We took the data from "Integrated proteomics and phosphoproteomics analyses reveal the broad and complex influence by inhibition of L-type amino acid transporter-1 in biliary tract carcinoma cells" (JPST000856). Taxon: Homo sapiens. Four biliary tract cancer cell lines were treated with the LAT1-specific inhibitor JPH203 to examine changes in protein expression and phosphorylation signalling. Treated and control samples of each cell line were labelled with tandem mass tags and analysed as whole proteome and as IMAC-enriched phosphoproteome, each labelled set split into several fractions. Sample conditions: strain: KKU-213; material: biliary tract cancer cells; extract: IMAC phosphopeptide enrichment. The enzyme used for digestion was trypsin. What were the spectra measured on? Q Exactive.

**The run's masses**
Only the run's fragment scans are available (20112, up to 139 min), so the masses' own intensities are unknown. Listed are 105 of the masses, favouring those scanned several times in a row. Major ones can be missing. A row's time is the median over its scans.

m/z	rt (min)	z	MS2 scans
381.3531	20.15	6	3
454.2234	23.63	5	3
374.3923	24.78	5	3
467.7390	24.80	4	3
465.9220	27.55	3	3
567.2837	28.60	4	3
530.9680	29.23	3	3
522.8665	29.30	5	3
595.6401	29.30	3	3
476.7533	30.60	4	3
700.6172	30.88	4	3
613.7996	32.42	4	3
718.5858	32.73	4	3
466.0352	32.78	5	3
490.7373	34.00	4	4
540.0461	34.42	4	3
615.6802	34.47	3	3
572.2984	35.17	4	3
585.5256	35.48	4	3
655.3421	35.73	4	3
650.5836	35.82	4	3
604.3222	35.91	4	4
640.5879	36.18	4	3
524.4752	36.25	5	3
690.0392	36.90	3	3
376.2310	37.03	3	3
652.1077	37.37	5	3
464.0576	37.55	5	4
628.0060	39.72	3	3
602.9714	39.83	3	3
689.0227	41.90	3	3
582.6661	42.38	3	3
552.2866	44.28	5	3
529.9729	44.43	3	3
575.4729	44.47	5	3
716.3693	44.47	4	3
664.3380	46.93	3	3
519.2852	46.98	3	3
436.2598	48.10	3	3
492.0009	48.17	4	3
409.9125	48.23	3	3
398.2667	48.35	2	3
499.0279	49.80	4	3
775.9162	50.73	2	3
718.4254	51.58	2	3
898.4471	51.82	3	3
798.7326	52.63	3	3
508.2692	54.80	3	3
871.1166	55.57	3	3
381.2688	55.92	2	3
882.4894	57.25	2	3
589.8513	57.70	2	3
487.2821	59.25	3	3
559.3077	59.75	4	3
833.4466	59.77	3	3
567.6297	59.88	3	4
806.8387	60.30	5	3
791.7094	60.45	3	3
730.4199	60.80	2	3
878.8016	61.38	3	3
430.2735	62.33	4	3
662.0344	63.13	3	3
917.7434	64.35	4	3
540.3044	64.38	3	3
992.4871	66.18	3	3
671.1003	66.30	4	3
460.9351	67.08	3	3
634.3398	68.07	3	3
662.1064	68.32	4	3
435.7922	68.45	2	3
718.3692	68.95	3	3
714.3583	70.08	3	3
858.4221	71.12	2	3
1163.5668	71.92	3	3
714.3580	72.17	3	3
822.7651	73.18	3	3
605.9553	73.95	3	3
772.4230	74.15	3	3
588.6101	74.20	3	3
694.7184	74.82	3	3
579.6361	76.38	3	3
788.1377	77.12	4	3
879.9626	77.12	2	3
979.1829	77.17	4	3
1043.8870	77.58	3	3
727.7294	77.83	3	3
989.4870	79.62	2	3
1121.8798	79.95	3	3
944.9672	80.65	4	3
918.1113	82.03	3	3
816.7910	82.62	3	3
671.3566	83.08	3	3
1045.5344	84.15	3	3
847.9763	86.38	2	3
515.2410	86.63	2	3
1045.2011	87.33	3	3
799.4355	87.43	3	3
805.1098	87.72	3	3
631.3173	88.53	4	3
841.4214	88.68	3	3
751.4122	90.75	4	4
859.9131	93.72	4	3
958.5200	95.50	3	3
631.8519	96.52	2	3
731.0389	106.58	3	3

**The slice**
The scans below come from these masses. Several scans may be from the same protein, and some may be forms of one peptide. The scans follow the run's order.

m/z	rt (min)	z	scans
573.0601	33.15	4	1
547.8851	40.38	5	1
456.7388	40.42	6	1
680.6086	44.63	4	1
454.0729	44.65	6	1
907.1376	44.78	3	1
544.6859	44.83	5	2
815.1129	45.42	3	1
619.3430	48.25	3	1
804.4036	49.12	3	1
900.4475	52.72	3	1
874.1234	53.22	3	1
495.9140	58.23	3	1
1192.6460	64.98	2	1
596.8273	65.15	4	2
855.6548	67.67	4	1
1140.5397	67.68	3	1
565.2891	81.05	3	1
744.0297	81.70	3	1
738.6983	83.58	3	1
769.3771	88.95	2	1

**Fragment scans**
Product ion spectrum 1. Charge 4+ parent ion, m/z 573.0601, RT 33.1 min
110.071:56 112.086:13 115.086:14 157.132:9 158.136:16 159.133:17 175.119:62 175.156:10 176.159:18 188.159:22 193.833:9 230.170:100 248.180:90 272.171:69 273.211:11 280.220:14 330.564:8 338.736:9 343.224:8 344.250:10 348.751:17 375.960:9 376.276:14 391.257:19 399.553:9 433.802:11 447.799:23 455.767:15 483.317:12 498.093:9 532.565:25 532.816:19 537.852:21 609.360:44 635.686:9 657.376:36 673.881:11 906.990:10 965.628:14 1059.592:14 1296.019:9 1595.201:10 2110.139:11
Peptide: [TMT6plex]-K[TMT6plex]HGLAHDEM[Oxidation]K[TMT6plex]S[Phospho]PR
Est. probability: 99%
Not ruled out: none close
Peak labels:
m/z 110.07: H immonium
m/z 112.09: R-NH3 immonium
m/z 175.12: y1
m/z 230.17: tag ion
m/z 272.17: y2
m/z 391.26: b3^2
m/z 447.80: b4^2
m/z 483.32: b5^2
m/z 609.36: b7^2
m/z 673.88: b8^2
m/z 965.63: b5

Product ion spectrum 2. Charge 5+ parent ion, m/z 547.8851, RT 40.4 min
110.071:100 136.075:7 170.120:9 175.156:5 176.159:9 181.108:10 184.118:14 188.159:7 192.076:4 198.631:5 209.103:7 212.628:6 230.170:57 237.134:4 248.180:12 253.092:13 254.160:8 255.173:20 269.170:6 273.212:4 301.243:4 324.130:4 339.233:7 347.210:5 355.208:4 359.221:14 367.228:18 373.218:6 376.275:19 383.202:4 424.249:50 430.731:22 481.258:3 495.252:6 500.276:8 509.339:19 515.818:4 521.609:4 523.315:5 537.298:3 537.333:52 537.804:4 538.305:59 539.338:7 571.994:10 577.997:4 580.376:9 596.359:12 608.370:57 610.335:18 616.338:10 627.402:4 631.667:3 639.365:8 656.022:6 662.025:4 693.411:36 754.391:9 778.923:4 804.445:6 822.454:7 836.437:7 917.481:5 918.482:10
Peptide: [TMT6plex]-HGLAHDEM[Oxidation]K[TMT6plex]S[Phospho]PREPGYK[TMT6plex]
Est. probability: 99%
Not ruled out: none close
Peak labels:
m/z 110.07: H immonium
m/z 136.08: Y immonium
m/z 181.11: AH-CO internal
m/z 184.12: b1^2
m/z 209.10: AH internal
m/z 212.63: b2^2
m/z 230.17: tag ion
m/z 253.09: HD internal
m/z 254.16: PR internal
m/z 269.17: b3^2
m/z 324.13: AHD internal
m/z 339.23: a1
m/z 347.21: y4^2
m/z 367.23: b1
m/z 373.22: b5^2
m/z 376.28: y1
m/z 383.20: PRE internal
m/z 424.25: b2
m/z 430.73: b6^2
m/z 495.25: b7^2
m/z 509.34: a3
m/z 537.33: b3
m/z 538.31: y7^2
m/z 539.34: y2
m/z 580.38: a4
m/z 596.36: y3
m/z 608.37: b4
m/z 693.41: y4
m/z 804.45: y5-H2O
m/z 822.45: y5

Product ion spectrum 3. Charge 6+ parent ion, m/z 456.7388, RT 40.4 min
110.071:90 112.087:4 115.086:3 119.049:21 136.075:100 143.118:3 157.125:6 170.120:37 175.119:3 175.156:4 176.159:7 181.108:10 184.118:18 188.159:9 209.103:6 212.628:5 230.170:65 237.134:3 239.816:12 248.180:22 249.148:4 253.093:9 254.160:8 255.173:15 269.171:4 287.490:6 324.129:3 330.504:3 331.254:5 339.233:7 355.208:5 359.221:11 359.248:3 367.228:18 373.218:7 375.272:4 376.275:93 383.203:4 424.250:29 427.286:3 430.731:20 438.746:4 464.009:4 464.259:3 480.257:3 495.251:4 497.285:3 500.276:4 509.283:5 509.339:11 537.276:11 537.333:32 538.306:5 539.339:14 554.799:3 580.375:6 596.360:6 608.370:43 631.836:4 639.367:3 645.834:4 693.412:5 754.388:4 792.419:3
Same neutral mass as scan 2, in a different charge state and at about the same time. Shared peaks include that scan's b5^2, b6^2, b7^2, y1, y2, y3, y4 and y7^2.
Peptide: [TMT6plex]-HGLAHDEM[Oxidation]K[TMT6plex]S[Phospho]PREPGYK[TMT6plex]
Est. probability: 99%
Not ruled out: none close
Peak labels:
m/z 110.07: H immonium
m/z 112.09: R-NH3 immonium
m/z 136.08: Y immonium
m/z 181.11: AH-CO internal
m/z 184.12: b1^2
m/z 209.10: AH internal
m/z 212.63: b2^2
m/z 230.17: tag ion
m/z 249.15: b5^3
m/z 253.09: HD internal
m/z 254.16: PR internal
m/z 269.17: b3^2
m/z 287.49: b6^3
m/z 324.13: AHD internal
m/z 330.50: b7^3
m/z 339.23: a1
m/z 359.25: y1-NH3
m/z 367.23: b1
m/z 373.22: b5^2
m/z 376.28: y1
m/z 383.20: PRE internal
m/z 424.25: b2
m/z 430.73: b6^2
m/z 480.26: PREP internal
m/z 495.25: b7^2
m/z 509.34: a3
m/z 537.28: PREPG internal
m/z 537.33: b3
m/z 538.31: y7^2
m/z 539.34: y2
m/z 580.38: a4
m/z 596.36: y3
m/z 608.37: b4
m/z 693.41: y4

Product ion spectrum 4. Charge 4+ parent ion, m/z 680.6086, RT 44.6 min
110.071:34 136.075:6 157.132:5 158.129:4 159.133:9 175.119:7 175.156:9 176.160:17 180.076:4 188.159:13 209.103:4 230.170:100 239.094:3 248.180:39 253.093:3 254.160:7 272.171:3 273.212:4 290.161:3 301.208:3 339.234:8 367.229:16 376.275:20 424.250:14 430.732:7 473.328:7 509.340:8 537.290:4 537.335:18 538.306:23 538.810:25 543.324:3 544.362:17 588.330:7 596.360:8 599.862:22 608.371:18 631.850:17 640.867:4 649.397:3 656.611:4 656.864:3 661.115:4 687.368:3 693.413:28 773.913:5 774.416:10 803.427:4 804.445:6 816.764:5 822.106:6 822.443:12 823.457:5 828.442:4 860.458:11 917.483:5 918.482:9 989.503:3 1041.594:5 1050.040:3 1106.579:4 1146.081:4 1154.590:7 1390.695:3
Relative to scan 2, the neutral mass is about 15.98 Da lighter. Recurring here: scan 2's b2, b3, b4, b6^2, y1, y3, y4 and y7^2.
Peptide: [TMT6plex]-HGLAHDEMK[TMT6plex]S[Phospho]PREPGYK[TMT6plex]
Est. probability: 99%
Not ruled out: none close
Peak labels:
m/z 110.07: H immonium
m/z 136.08: Y immonium
m/z 230.17: tag ion
m/z 339.23: a1
m/z 367.23: b1
m/z 376.28: y1
m/z 424.25: b2
m/z 430.73: b6^2
m/z 509.34: a3
m/z 537.34: b3
m/z 538.31: y7^2
m/z 538.81: y7^2 13C
m/z 596.36: y3
m/z 608.37: b4
m/z 693.41: y4
m/z 773.91: b10-H3PO4^2
m/z 804.45: y5-H2O
m/z 860.46: b6
m/z 989.50: b7

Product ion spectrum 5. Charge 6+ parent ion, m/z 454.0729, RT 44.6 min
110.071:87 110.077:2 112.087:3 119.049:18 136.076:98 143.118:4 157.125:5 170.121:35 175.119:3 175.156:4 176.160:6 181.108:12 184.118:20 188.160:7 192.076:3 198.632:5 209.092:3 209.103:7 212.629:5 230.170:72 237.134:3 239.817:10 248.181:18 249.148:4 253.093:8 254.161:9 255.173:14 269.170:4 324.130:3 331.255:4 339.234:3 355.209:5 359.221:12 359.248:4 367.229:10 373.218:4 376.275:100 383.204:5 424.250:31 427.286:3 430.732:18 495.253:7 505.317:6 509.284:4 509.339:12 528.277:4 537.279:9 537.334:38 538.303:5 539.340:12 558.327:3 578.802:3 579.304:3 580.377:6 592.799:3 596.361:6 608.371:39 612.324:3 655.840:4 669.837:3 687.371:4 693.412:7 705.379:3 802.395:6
The same neutral mass as scan 4, at another charge and at about the same time. The peaks in common include scan 4's b2, b3, b4, b6^2, y1, y3, y4 and y7^2.
Peptide: [TMT6plex]-HGLAHDEMK[TMT6plex]S[Phospho]PREPGYK[TMT6plex]
Est. probability: 99%
Not ruled out: none close
Peak labels:
m/z 110.07: H immonium
m/z 112.09: R-NH3 immonium
m/z 136.08: Y immonium
m/z 181.11: AH-CO internal
m/z 184.12: b1^2
m/z 209.10: AH internal
m/z 212.63: b2^2
m/z 230.17: tag ion
m/z 249.15: b5^3
m/z 253.09: HD internal
m/z 254.16: PR internal
m/z 269.17: b3^2
m/z 324.13: AHD internal
m/z 339.23: a1
m/z 359.25: y1-NH3
m/z 367.23: b1
m/z 373.22: b5^2
m/z 376.28: y1
m/z 383.20: PRE internal
m/z 424.25: b2
m/z 430.73: b6^2
m/z 495.25: b7^2
m/z 509.34: a3
m/z 537.28: PREPG internal
m/z 537.33: b3
m/z 538.30: y7^2
m/z 539.34: y2
m/z 580.38: a4
m/z 596.36: y3
m/z 608.37: b4
m/z 693.41: y4

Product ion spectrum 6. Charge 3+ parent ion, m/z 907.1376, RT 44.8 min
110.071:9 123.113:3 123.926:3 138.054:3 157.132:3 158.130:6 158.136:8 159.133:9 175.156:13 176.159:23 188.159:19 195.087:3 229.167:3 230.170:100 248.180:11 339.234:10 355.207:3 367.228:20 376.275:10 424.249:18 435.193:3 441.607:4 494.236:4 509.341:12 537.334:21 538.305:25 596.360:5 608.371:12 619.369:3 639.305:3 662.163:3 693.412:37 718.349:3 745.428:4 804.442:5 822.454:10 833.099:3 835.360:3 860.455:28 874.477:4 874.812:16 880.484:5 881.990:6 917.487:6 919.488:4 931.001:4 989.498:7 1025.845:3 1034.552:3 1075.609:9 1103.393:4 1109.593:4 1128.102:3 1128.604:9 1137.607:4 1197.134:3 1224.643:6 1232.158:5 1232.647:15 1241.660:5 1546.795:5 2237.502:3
The same neutral mass as scan 5, in a different charge state and at about the same time. The peaks in common include that scan's b1, b2, b3, b4, y1, y3, y4 and y7^2.
Peptide: [TMT6plex]-HGLAHDEMK[TMT6plex]S[Phospho]PREPGYK[TMT6plex]
Est. probability: 99%
Not ruled out: none close
Peak labels:
m/z 110.07: H immonium
m/z 230.17: tag ion
m/z 339.23: a1
m/z 367.23: b1
m/z 376.28: y1
m/z 424.25: b2
m/z 509.34: a3
m/z 537.33: b3
m/z 538.31: y7^2
m/z 596.36: y3
m/z 608.37: b4
m/z 693.41: y4
m/z 745.43: b5
m/z 804.44: y5-H2O
m/z 822.45: y5
m/z 860.46: b6
m/z 874.48: precursor-H3PO4^3
m/z 989.50: b7
m/z 1075.61: y7
m/z 1128.10: y16-H3PO4^2

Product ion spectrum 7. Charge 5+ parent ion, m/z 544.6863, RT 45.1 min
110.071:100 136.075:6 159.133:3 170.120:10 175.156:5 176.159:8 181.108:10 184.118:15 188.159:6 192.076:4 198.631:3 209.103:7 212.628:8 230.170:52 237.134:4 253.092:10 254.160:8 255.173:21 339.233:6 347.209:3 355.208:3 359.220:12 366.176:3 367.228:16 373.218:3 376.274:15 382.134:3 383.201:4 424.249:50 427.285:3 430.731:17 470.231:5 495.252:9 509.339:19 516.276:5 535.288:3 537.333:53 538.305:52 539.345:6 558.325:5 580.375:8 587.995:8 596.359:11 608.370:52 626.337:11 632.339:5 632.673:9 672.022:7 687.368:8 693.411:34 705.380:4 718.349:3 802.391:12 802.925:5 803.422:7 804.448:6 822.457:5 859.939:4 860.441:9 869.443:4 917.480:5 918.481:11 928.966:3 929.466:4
Same neutral mass as scan 5, in a different charge state and at about the same time. Recurring here: scan 5's b4, b5^2, b6^2, b7^2, y1, y3, y4 and y7^2.
Peptide: [TMT6plex]-HGLAHDEMK[TMT6plex]S[Phospho]PREPGYK[TMT6plex]
Est. probability: 99%
Not ruled out: none close
Peak labels:
m/z 110.07: H immonium
m/z 136.08: Y immonium
m/z 181.11: AH-CO internal
m/z 184.12: b1^2
m/z 209.10: AH internal
m/z 212.63: b2^2
m/z 230.17: tag ion
m/z 253.09: HD internal
m/z 254.16: PR internal
m/z 339.23: a1
m/z 347.21: y4^2
m/z 367.23: b1
m/z 373.22: b5^2
m/z 376.27: y1
m/z 382.13: HDE internal
m/z 383.20: PRE internal
m/z 424.25: b2
m/z 430.73: b6^2
m/z 495.25: b7^2
m/z 509.34: a3
m/z 537.33: b3
m/z 538.31: y7^2
m/z 580.38: a4
m/z 596.36: y3
m/z 608.37: b4
m/z 693.41: y4
m/z 804.45: y5-H2O
m/z 822.46: y5

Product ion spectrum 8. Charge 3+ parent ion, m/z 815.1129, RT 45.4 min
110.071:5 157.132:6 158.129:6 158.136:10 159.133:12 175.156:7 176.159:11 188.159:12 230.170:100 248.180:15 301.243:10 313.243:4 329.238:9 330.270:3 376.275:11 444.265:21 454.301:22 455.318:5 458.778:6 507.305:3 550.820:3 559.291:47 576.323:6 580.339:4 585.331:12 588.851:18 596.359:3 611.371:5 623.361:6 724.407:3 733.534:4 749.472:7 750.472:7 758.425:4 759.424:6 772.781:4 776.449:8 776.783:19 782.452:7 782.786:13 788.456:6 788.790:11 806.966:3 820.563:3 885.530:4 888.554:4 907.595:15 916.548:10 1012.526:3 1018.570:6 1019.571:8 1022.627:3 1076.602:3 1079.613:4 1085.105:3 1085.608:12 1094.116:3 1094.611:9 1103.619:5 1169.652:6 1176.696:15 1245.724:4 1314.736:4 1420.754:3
Peptide: [TMT6plex]-VDDK[TMT6plex]PSS[Phospho]PGDSSK[TMT6plex]K[TMT6plex]
Est. probability: 99%
Not ruled out: none close
Peak labels:
m/z 230.17: tag ion
m/z 301.24: a1
m/z 329.24: b1
m/z 376.28: y1
m/z 444.27: b2
m/z 454.30: y4^2
m/z 458.78: b4^2
m/z 507.31: b5^2
m/z 550.82: b6^2
m/z 559.29: b3
m/z 580.34: y7-NH3^2
m/z 585.33: b7-H3PO4^2
m/z 588.85: y7^2
m/z 623.36: y8-H3PO4^2
m/z 733.53: y2
m/z 782.45: precursor-H3PO4^3
m/z 782.79: precursor-H3PO4^3 13C
m/z 820.56: y3
m/z 888.55: a4
m/z 907.60: y4
m/z 916.55: b4
m/z 1022.63: y5
m/z 1169.65: b7-H3PO4
m/z 1176.70: y7
m/z 1245.72: y8-H3PO4

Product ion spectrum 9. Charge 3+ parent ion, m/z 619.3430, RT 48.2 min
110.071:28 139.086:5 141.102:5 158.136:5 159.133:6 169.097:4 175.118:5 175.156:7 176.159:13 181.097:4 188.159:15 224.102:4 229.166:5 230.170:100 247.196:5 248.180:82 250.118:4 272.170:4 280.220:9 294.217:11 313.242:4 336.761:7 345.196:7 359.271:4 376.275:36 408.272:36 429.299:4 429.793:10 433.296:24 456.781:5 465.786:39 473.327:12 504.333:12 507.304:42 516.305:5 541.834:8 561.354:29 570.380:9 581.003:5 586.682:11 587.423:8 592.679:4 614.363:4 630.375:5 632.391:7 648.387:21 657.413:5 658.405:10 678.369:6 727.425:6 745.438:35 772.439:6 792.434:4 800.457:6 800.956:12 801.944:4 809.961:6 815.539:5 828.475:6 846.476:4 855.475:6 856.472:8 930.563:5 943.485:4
Peptide: [TMT6plex]-K[TMT6plex]LDDT[Phospho]PSGAGK[TMT6plex]
Est. probability: 99%
Not ruled out: none close
Peak labels:
m/z 230.17: tag ion
m/z 294.22: b1^2
m/z 376.28: y1
m/z 408.27: b3^2
m/z 433.30: y2
m/z 456.78: b4-H2O^2
m/z 465.79: b4^2
m/z 504.33: y3
m/z 507.30: b5-H3PO4^2
m/z 561.35: y4
m/z 586.68: precursor-H3PO4^3
m/z 587.42: b1
m/z 630.38: y5-H2O
m/z 648.39: y5
m/z 727.43: y6-H2O
m/z 745.44: y6
m/z 815.54: b3
m/z 828.48: y7-H3PO4
m/z 930.56: b4

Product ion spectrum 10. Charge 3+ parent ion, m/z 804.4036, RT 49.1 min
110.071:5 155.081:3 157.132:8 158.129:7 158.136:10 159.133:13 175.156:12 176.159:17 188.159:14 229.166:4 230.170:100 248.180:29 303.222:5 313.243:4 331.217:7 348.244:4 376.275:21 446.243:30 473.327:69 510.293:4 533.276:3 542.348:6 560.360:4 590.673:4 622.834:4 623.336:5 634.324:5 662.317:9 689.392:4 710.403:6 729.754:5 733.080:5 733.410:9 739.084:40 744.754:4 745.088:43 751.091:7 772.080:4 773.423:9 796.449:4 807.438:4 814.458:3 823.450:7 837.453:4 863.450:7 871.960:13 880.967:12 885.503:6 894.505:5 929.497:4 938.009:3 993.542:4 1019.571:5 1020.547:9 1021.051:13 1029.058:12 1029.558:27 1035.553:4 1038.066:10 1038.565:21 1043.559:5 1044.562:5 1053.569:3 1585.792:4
Peptide: [TMT6plex]-TDSEK[TMT6plex]PFRGS[Phospho]QS[Phospho]PK[TMT6plex]
Est. probability: 99%
Not ruled out: none close
Peak labels:
m/z 230.17: tag ion
m/z 303.22: a1
m/z 331.22: b1
m/z 376.28: y1
m/z 446.24: b2
m/z 473.33: y2
m/z 510.29: b5^2
m/z 533.28: b3
m/z 542.35: y3-H3PO4
m/z 634.32: a4
m/z 662.32: b4
m/z 710.40: b8^2
m/z 773.42: b10-H3PO4^2
m/z 837.45: b11-H3PO4^2
m/z 1019.57: b5

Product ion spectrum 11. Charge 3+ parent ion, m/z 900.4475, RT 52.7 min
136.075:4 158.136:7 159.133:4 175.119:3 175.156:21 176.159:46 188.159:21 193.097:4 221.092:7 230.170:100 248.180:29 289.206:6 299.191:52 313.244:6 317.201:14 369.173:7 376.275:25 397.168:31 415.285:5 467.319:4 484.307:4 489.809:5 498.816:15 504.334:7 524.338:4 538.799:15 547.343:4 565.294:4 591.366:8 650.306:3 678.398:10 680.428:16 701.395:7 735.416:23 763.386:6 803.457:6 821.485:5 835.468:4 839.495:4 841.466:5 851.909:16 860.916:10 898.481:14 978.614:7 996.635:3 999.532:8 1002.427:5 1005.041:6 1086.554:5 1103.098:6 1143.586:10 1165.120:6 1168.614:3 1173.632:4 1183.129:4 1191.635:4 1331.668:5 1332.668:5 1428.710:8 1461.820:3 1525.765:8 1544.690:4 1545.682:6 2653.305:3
Peptide: [TMT6plex]-S[Phospho]PVGK[TMT6plex]S[Phospho]PPSTGSTYGSSQK[TMT6plex]
Est. probability: 99%
Not ruled out: none close
Peak labels:
m/z 136.08: Y immonium
m/z 230.17: tag ion
m/z 369.17: a1
m/z 376.28: y1
m/z 397.17: b1
m/z 504.33: y2
m/z 538.80: b6-H3PO4^2
m/z 565.29: a3
m/z 591.37: y3
m/z 650.31: b4
m/z 678.40: y4
m/z 735.42: y5
m/z 763.39: y13^2
m/z 898.48: y6
m/z 999.53: y7
m/z 1005.04: y16-H3PO4^2
m/z 1086.55: y8
m/z 1103.10: y18-H3PO4^2
m/z 1143.59: y9
m/z 1173.63: b7-H3PO4
m/z 1331.67: y11
m/z 1332.67: y11 13C
m/z 1428.71: y12
m/z 1525.77: y13

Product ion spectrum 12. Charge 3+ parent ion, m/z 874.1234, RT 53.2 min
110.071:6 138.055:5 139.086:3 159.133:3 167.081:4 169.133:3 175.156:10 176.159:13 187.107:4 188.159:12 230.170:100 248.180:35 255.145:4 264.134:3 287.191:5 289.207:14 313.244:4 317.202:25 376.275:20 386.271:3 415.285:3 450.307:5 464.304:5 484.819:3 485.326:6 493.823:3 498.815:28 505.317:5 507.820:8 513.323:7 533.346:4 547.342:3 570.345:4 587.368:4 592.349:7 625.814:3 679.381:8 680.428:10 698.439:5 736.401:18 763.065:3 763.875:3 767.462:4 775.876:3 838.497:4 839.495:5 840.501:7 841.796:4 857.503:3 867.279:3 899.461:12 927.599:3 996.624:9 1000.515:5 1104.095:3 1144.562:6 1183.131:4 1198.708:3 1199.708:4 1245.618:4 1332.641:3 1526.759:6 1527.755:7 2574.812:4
Peptide: [TMT6plex]-SPVGK[TMT6plex]SPPS[Phospho]TGSTYGSSQ[Deamidated]K[TMT6plex]
Est. probability: 85%
Not ruled out: none close
Peak labels:
m/z 230.17: tag ion
m/z 289.21: a1
m/z 317.20: b1
m/z 376.28: y1
m/z 464.30: b5^2
m/z 485.33: a3
m/z 498.82: b6-H2O^2
m/z 505.32: y2
m/z 507.82: b6^2
m/z 513.32: b3
m/z 547.34: b7-H2O^2
m/z 570.35: b4
m/z 592.35: y3
m/z 679.38: y4
m/z 698.44: PVGK[TMT6plex]S internal
m/z 736.40: y5
m/z 899.46: y6
m/z 927.60: b5
m/z 996.62: b6-H2O
m/z 1000.52: y7
m/z 1144.56: y9
m/z 1245.62: y10

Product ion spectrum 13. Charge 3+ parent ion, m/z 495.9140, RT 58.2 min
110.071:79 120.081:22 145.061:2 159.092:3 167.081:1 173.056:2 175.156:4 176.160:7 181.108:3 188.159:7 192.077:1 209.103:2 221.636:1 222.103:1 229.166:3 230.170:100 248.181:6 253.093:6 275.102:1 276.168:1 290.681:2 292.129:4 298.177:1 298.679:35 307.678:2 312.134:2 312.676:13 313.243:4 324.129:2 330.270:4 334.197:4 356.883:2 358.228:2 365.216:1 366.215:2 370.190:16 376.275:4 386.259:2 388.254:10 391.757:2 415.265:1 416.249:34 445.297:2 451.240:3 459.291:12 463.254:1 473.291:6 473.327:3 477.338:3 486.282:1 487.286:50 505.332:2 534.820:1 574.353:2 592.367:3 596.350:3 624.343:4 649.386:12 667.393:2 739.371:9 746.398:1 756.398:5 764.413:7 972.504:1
Peptide: [TMT6plex]-WAHDK[TMT6plex]FS[Phospho]G
Est. probability: 99%
Not ruled out: none close
Peak labels:
m/z 110.07: H immonium
m/z 120.08: F immonium
m/z 145.06: y2-H3PO4
m/z 159.09: W immonium
m/z 181.11: AH-CO internal
m/z 209.10: AH internal
m/z 230.17: tag ion
m/z 253.09: HD internal
m/z 292.13: y3-H3PO4
m/z 312.68: b3^2
m/z 324.13: AHD internal
m/z 370.19: b4^2
m/z 388.25: a1
m/z 416.25: b1
m/z 445.30: DK[TMT6plex]-CO internal
m/z 451.24: y6-H3PO4^2
m/z 459.29: a2
m/z 463.25: precursor-H3PO4^3
m/z 473.29: DK[TMT6plex] internal
m/z 477.34: K[TMT6plex]F-CO internal
m/z 487.29: b2
m/z 505.33: K[TMT6plex]F internal
m/z 596.35: a3
m/z 624.34: b3
m/z 649.39: y4-H3PO4
m/z 739.37: b4
m/z 764.41: y5-H3PO4
m/z 972.50: y7-H3PO4

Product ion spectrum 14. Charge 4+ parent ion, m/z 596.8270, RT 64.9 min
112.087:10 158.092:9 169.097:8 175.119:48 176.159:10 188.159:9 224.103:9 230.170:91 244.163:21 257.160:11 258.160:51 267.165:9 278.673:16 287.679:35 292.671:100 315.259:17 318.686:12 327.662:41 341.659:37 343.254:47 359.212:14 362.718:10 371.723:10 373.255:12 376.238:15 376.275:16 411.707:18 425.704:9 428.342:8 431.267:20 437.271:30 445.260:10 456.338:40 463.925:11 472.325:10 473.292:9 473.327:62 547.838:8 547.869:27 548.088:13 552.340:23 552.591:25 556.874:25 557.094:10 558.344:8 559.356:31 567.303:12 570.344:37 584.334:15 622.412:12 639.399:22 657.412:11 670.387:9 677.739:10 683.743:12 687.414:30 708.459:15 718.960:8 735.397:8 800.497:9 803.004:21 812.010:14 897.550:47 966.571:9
Peptide: [TMT6plex]-ERS[Phospho]PALK[TMT6plex]S[Phospho]PLQSVVVR
Est. probability: 99%
Not ruled out: none close
Peak labels:
m/z 112.09: R-NH3 immonium
m/z 158.09: y1-NH3
m/z 175.12: y1
m/z 230.17: tag ion
m/z 257.16: y2-NH3
m/z 258.16: b2^2
m/z 292.67: b3-H3PO4^2
m/z 341.66: b3^2
m/z 359.21: b1
m/z 373.26: y3
m/z 425.70: b5^2
m/z 472.33: y4
m/z 559.36: y5
m/z 584.33: b3-H3PO4
m/z 670.39: y6-NH3
m/z 687.41: y6
m/z 718.96: y11-H3PO4^2
m/z 735.40: LK[TMT6plex]S[Phospho]P internal
m/z 800.50: y7
m/z 803.00: y13-H3PO4^2
m/z 897.55: y8
m/z 966.57: y9-H3PO4

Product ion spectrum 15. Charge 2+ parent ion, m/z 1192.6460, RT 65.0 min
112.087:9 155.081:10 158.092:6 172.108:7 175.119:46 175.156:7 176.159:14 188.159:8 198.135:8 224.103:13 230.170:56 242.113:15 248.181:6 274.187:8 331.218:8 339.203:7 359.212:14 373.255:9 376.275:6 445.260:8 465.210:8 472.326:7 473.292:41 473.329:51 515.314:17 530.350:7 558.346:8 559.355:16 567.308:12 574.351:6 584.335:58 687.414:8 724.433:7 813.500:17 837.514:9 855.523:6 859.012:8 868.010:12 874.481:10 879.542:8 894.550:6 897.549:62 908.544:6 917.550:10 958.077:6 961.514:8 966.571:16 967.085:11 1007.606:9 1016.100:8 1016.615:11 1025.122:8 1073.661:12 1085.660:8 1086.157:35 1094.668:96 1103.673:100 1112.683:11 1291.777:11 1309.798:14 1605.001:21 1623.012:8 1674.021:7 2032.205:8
The same neutral mass as scan 14, in a different charge state and at about the same time. The peaks in common include that scan's b1, y1, y3, y4, y5, y6 and y8.
Peptide: [TMT6plex]-ERS[Phospho]PALK[TMT6plex]S[Phospho]PLQSVVVR
Est. probability: 99%
Not ruled out: none close
Peak labels:
m/z 112.09: R-NH3 immonium
m/z 158.09: y1-NH3
m/z 175.12: y1
m/z 230.17: tag ion
m/z 274.19: y2
m/z 331.22: a1
m/z 339.20: PLQ internal
m/z 359.21: b1
m/z 373.26: y3
m/z 472.33: y4
m/z 515.31: b2
m/z 559.36: y5
m/z 584.34: b3-H3PO4
m/z 687.41: y6
m/z 879.54: y8-H2O
m/z 897.55: y8
m/z 966.57: y9-H3PO4
m/z 1605.00: y13-H3PO4

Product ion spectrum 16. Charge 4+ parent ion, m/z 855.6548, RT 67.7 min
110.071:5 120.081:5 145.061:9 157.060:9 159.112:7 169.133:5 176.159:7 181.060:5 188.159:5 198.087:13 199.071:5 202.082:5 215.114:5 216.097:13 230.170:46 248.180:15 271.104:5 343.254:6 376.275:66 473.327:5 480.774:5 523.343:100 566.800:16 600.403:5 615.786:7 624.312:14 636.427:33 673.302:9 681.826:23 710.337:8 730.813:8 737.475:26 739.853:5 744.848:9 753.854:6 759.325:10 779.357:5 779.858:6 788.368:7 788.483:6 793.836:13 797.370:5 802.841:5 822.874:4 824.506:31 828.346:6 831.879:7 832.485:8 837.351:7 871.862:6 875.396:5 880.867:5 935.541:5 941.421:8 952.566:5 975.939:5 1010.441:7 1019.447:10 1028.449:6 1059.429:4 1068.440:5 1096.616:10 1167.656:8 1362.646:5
Peptide: [TMT6plex]-LTRYS[Phospho]QGDDDGSSSSGGSSVAGSQSTLFK[TMT6plex]
Est. probability: 90%
Not ruled out: [TMT6plex]-LT[Phospho]RYSQGDDDGSSSSGGSSVAGSQSTLFK[TMT6plex] 10%
The fragments leave the site open.
Peak labels for the first candidate:
m/z 120.08: F immonium
m/z 145.06: GS internal
m/z 198.09: SQ-H2O internal
m/z 202.08: SGG internal
m/z 216.10: SQ internal
m/z 230.17: tag ion
m/z 343.25: b1
m/z 376.28: y1
m/z 480.77: b6-H3PO4^2
m/z 523.34: y2
m/z 566.80: b8-H3PO4^2
m/z 600.40: b3
m/z 615.79: b8^2
m/z 624.31: b9-H3PO4^2
m/z 636.43: y3
m/z 673.30: b9^2
m/z 681.83: b10-H3PO4^2
m/z 710.34: b11-H3PO4^2
m/z 730.81: b10^2
m/z 737.48: y4
m/z 753.85: b12-H3PO4^2
m/z 759.33: b11^2
m/z 793.84: b12-H2O^2
m/z 797.37: b13-H3PO4^2
m/z 802.84: b12^2
m/z 824.51: y5
m/z 832.49: b5-H3PO4
m/z 837.35: b13-H2O^2
m/z 880.87: b14-H2O^2
m/z 935.54: y6-NH3
m/z 941.42: b17-H3PO4^2
m/z 952.57: y6
m/z 1028.45: b19-H3PO4^2
m/z 1068.44: b19-H2O^2
m/z 1096.62: y8
m/z 1167.66: y9
m/z 1362.65: b10-H3PO4

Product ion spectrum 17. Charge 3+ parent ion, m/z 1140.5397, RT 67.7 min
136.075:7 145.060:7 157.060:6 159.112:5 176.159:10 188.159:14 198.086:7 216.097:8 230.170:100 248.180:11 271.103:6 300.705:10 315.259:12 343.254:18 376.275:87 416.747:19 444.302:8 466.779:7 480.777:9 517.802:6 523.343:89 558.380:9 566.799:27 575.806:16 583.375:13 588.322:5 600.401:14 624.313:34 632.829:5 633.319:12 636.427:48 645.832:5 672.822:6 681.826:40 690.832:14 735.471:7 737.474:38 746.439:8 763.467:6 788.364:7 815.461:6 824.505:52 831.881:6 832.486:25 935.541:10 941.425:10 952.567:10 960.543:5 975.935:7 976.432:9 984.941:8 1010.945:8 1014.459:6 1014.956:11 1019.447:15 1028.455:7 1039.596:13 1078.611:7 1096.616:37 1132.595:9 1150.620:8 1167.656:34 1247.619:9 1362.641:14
Same neutral mass as scan 16, in a different charge state and at about the same time. Recurring here: scan 16's y1, y2, y3, y4, y5, y6, y8 and y9.
Peptide: [TMT6plex]-LTRYS[Phospho]QGDDDGSSSSGGSSVAGSQSTLFK[TMT6plex]
Est. probability: 99%
Not ruled out: none close
Peak labels:
m/z 136.08: Y immonium
m/z 145.06: GS internal
m/z 198.09: SQ-H2O internal
m/z 216.10: SQ internal
m/z 230.17: tag ion
m/z 300.71: b3^2
m/z 315.26: a1
m/z 343.25: b1
m/z 376.28: y1
m/z 416.75: b5-H3PO4^2
m/z 444.30: b2
m/z 480.78: b6-H3PO4^2
m/z 523.34: y2
m/z 566.80: b8-H3PO4^2
m/z 583.38: b3-NH3
m/z 600.40: b3
m/z 624.31: b9-H3PO4^2
m/z 636.43: y3
m/z 681.83: b10-H3PO4^2
m/z 735.47: a4
m/z 737.47: y4
m/z 746.44: b4-NH3
m/z 763.47: b4
m/z 824.51: y5
m/z 832.49: b5-H3PO4
m/z 935.54: y6-NH3
m/z 941.43: b17-H3PO4^2
m/z 952.57: y6
m/z 960.54: b6-H3PO4
m/z 984.94: b18-H3PO4^2
m/z 1028.46: b19-H3PO4^2
m/z 1039.60: y7
m/z 1078.61: y8-H2O
m/z 1096.62: y8
m/z 1132.60: b8-H3PO4
m/z 1150.62: y9-NH3
m/z 1167.66: y9
m/z 1247.62: b9-H3PO4
m/z 1362.64: b10-H3PO4

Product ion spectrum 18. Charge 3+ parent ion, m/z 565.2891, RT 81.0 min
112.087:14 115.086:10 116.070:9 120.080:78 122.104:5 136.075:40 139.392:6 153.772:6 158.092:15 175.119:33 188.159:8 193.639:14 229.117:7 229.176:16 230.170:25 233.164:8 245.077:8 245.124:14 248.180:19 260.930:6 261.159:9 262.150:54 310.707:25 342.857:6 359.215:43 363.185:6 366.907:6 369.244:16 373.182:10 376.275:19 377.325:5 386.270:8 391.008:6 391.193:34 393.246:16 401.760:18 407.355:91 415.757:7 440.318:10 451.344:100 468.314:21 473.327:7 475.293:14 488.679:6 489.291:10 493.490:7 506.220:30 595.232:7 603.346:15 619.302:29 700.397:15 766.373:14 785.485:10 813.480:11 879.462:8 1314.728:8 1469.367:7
Peptide: [TMT6plex]-RVYS[Phospho]LFLDESR
Est. probability: 99%
Not ruled out: none close
Peak labels:
m/z 112.09: R-NH3 immonium
m/z 120.08: F immonium
m/z 136.08: Y immonium
m/z 158.09: y1-NH3
m/z 175.12: y1
m/z 193.64: b1^2
m/z 229.12: LD internal
m/z 230.17: tag ion
m/z 233.16: LF-CO internal
m/z 245.08: DE internal
m/z 245.12: y2-NH3
m/z 261.16: LF internal
m/z 262.15: y2
m/z 359.22: b4-H3PO4^2
m/z 373.18: y3-H2O
m/z 386.27: b1
m/z 391.19: y3
m/z 415.76: b5-H3PO4^2
m/z 468.31: b2-NH3
m/z 489.29: b6-H3PO4^2
m/z 506.22: y4
m/z 603.35: b8-H3PO4^2
m/z 619.30: y5
m/z 766.37: y6
m/z 879.46: y7

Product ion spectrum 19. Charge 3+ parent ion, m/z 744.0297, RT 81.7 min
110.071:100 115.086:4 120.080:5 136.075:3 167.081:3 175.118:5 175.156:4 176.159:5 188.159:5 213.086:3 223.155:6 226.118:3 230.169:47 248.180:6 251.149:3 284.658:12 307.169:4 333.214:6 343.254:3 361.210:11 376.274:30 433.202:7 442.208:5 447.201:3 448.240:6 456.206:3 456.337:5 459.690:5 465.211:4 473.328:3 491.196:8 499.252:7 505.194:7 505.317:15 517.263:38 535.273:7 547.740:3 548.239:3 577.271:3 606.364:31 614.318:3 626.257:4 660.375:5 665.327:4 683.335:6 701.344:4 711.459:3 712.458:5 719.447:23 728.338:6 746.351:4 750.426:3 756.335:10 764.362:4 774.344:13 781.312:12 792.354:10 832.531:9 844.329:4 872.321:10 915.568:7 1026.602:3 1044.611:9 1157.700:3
Peptide: [TMT6plex]-MSS[Phospho]PC[Carbamidomethyl]HIEM[Oxidation]ILTEK[TMT6plex]
Est. probability: 98%
Not ruled out: none close
Peak labels:
m/z 110.07: H immonium
m/z 223.16: HI-CO internal
m/z 230.17: tag ion
m/z 251.15: HI internal
m/z 333.21: a1
m/z 361.21: b1
m/z 376.27: y1
m/z 448.24: b2
m/z 456.21: b6-H3PO4^2
m/z 505.19: b6^2
m/z 505.32: y2
m/z 517.26: b3-H3PO4
m/z 577.27: b8-H3PO4^2
m/z 606.36: y3
m/z 614.32: b4-H3PO4
m/z 626.26: b8^2
m/z 719.45: y4
m/z 774.34: b5-H3PO4
m/z 832.53: y5
m/z 844.33: a5
m/z 872.32: b5
m/z 915.57: y6-CH4SO
m/z 1044.61: y7-CH4SO
m/z 1157.70: y8-CH4SO

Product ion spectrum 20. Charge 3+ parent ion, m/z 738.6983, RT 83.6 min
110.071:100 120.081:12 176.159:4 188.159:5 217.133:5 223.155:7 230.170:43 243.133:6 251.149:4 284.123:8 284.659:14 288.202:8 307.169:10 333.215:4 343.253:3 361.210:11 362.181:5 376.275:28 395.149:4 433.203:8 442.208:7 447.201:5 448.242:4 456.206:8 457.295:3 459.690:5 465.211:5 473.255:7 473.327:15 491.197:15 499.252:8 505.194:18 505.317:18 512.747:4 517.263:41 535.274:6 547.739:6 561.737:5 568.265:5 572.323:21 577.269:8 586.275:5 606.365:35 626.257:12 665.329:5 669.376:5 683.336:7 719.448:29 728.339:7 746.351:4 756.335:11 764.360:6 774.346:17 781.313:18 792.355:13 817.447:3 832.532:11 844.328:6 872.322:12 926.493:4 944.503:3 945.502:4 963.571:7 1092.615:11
Relative to scan 19, this peptide measures about 15.99 Da lighter. Shared peaks include scan 19's b5, b6^2, b8^2, y1, y2, y3, y4 and y5.
Peptide: [TMT6plex]-MSS[Phospho]PC[Carbamidomethyl]HIEMILTEK[TMT6plex]
Est. probability: 98%
Not ruled out: none close
Peak labels:
m/z 110.07: H immonium
m/z 223.16: HI-CO internal
m/z 230.17: tag ion
m/z 243.13: IE internal
m/z 251.15: HI internal
m/z 333.22: a1
m/z 361.21: b1
m/z 376.28: y1
m/z 395.15: PC[Carbamidomethyl]H internal
m/z 448.24: b2
m/z 456.21: b6-H3PO4^2
m/z 505.19: b6^2
m/z 505.32: y2
m/z 512.75: b7-H3PO4^2
m/z 517.26: b3-H3PO4
m/z 561.74: b7^2
m/z 577.27: b8-H3PO4^2
m/z 606.37: y3
m/z 626.26: b8^2
m/z 719.45: y4
m/z 774.35: b5-H3PO4
m/z 832.53: y5
m/z 844.33: a5
m/z 872.32: b5
m/z 963.57: y6
m/z 1092.62: y7

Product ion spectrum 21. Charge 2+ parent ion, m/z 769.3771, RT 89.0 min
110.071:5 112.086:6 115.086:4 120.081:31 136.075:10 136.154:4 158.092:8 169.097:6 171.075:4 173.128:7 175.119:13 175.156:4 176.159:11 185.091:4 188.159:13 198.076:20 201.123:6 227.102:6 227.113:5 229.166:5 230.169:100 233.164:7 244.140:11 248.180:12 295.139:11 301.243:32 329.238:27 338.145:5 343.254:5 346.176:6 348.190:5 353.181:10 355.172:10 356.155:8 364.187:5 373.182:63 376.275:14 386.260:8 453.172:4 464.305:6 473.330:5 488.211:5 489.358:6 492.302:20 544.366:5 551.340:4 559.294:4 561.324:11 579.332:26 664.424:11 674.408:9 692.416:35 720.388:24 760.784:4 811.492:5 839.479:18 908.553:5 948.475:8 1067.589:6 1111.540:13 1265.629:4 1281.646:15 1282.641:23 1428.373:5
Peptide: [TMT6plex]-VYSLFLDES[Phospho]R
Est. probability: 99%
Not ruled out: none close
Peak labels:
m/z 112.09: R-NH3 immonium
m/z 120.08: F immonium
m/z 136.08: Y immonium
m/z 158.09: y1-NH3
m/z 173.13: SL-CO internal
m/z 175.12: y1
m/z 201.12: SL internal
m/z 230.17: tag ion
m/z 244.14: y2-H3PO4
m/z 301.24: a1
m/z 329.24: b1
m/z 346.18: YSL-H2O internal
m/z 348.19: SLF internal
m/z 364.19: YSL internal
m/z 373.18: y3-H3PO4
m/z 464.31: a2
m/z 488.21: y4-H3PO4
m/z 492.30: b2
m/z 551.34: a3
m/z 561.32: b3-H2O
m/z 579.33: b3
m/z 664.42: a4
m/z 674.41: b4-H2O
m/z 692.42: b4
m/z 720.39: precursor-H3PO4^2
m/z 811.49: a5
m/z 839.48: b5
m/z 948.48: y8-H3PO4
m/z 1067.59: b7
m/z 1111.54: y9-H3PO4

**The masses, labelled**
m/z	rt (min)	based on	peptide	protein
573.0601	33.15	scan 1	[TMT6plex]-K[TMT6plex]HGLAHDEM[Oxidation]K[TMT6plex]S[Phospho]PR	THRAP3
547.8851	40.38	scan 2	[TMT6plex]-HGLAHDEM[Oxidation]K[TMT6plex]S[Phospho]PREPGYK[TMT6plex]	THRAP3
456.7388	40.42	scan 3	[TMT6plex]-HGLAHDEM[Oxidation]K[TMT6plex]S[Phospho]PREPGYK[TMT6plex]	THRAP3
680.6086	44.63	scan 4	[TMT6plex]-HGLAHDEMK[TMT6plex]S[Phospho]PREPGYK[TMT6plex]	THRAP3
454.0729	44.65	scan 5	[TMT6plex]-HGLAHDEMK[TMT6plex]S[Phospho]PREPGYK[TMT6plex]	THRAP3
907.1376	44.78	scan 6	[TMT6plex]-HGLAHDEMK[TMT6plex]S[Phospho]PREPGYK[TMT6plex]	THRAP3
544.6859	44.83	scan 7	[TMT6plex]-HGLAHDEMK[TMT6plex]S[Phospho]PREPGYK[TMT6plex]	THRAP3
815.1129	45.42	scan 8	[TMT6plex]-VDDK[TMT6plex]PSS[Phospho]PGDSSK[TMT6plex]K[TMT6plex]	CBX8
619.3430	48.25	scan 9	[TMT6plex]-K[TMT6plex]LDDT[Phospho]PSGAGK[TMT6plex]	CBX8
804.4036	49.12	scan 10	[TMT6plex]-TDSEK[TMT6plex]PFRGS[Phospho]QS[Phospho]PK[TMT6plex]	THRAP3
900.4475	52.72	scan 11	[TMT6plex]-S[Phospho]PVGK[TMT6plex]S[Phospho]PPSTGSTYGSSQK[TMT6plex]	THRAP3
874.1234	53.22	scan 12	[TMT6plex]-SPVGK[TMT6plex]SPPS[Phospho]TGSTYGSSQ[Deamidated]K[TMT6plex]	THRAP3
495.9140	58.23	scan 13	[TMT6plex]-WAHDK[TMT6plex]FS[Phospho]G	THRAP3
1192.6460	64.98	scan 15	[TMT6plex]-ERS[Phospho]PALK[TMT6plex]S[Phospho]PLQSVVVR	THRAP3
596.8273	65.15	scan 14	[TMT6plex]-ERS[Phospho]PALK[TMT6plex]S[Phospho]PLQSVVVR	THRAP3
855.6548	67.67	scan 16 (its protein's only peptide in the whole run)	[TMT6plex]-LTRYS[Phospho]QGDDDGSSSSGGSSVAGSQSTLFK[TMT6plex] (site uncertain)	SUN2 (rests on one peptide)
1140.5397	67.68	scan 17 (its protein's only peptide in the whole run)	[TMT6plex]-LTRYS[Phospho]QGDDDGSSSSGGSSVAGSQSTLFK[TMT6plex]	SUN2 (rests on one peptide)
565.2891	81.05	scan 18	[TMT6plex]-RVYS[Phospho]LFLDESR	RUVBL2
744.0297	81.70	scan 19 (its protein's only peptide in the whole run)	[TMT6plex]-MSS[Phospho]PC[Carbamidomethyl]HIEM[Oxidation]ILTEK[TMT6plex]	RPL17 (rests on one peptide)
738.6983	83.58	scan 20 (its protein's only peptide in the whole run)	[TMT6plex]-MSS[Phospho]PC[Carbamidomethyl]HIEMILTEK[TMT6plex]	RPL17 (rests on one peptide)
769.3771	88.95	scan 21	[TMT6plex]-VYSLFLDES[Phospho]R	RUVBL2

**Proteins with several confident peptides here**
- Scans 1, 2, 3, 4, 5, 6, 7, 10, 11, 12, 13, 14 and 15: 6 peptides of Thyroid hormone receptor-associated protein 3 (THRAP3, Q9Y2W1). These scans cover residues 246-261, 315-333, 397-410, 688-705 and 922-929 of its 955 residues.
- Scans 8 and 9: 2 peptides of Chromobox protein homolog 8 (CBX8, Q9HC52). These scans cover residues 185-198 and 230-240 of its 389 residues.
- Scans 18 and 21: 2 peptides of RuvB-like 2 (RUVBL2, Q9Y230). These scans cover residues 428-438 of its 463 residues.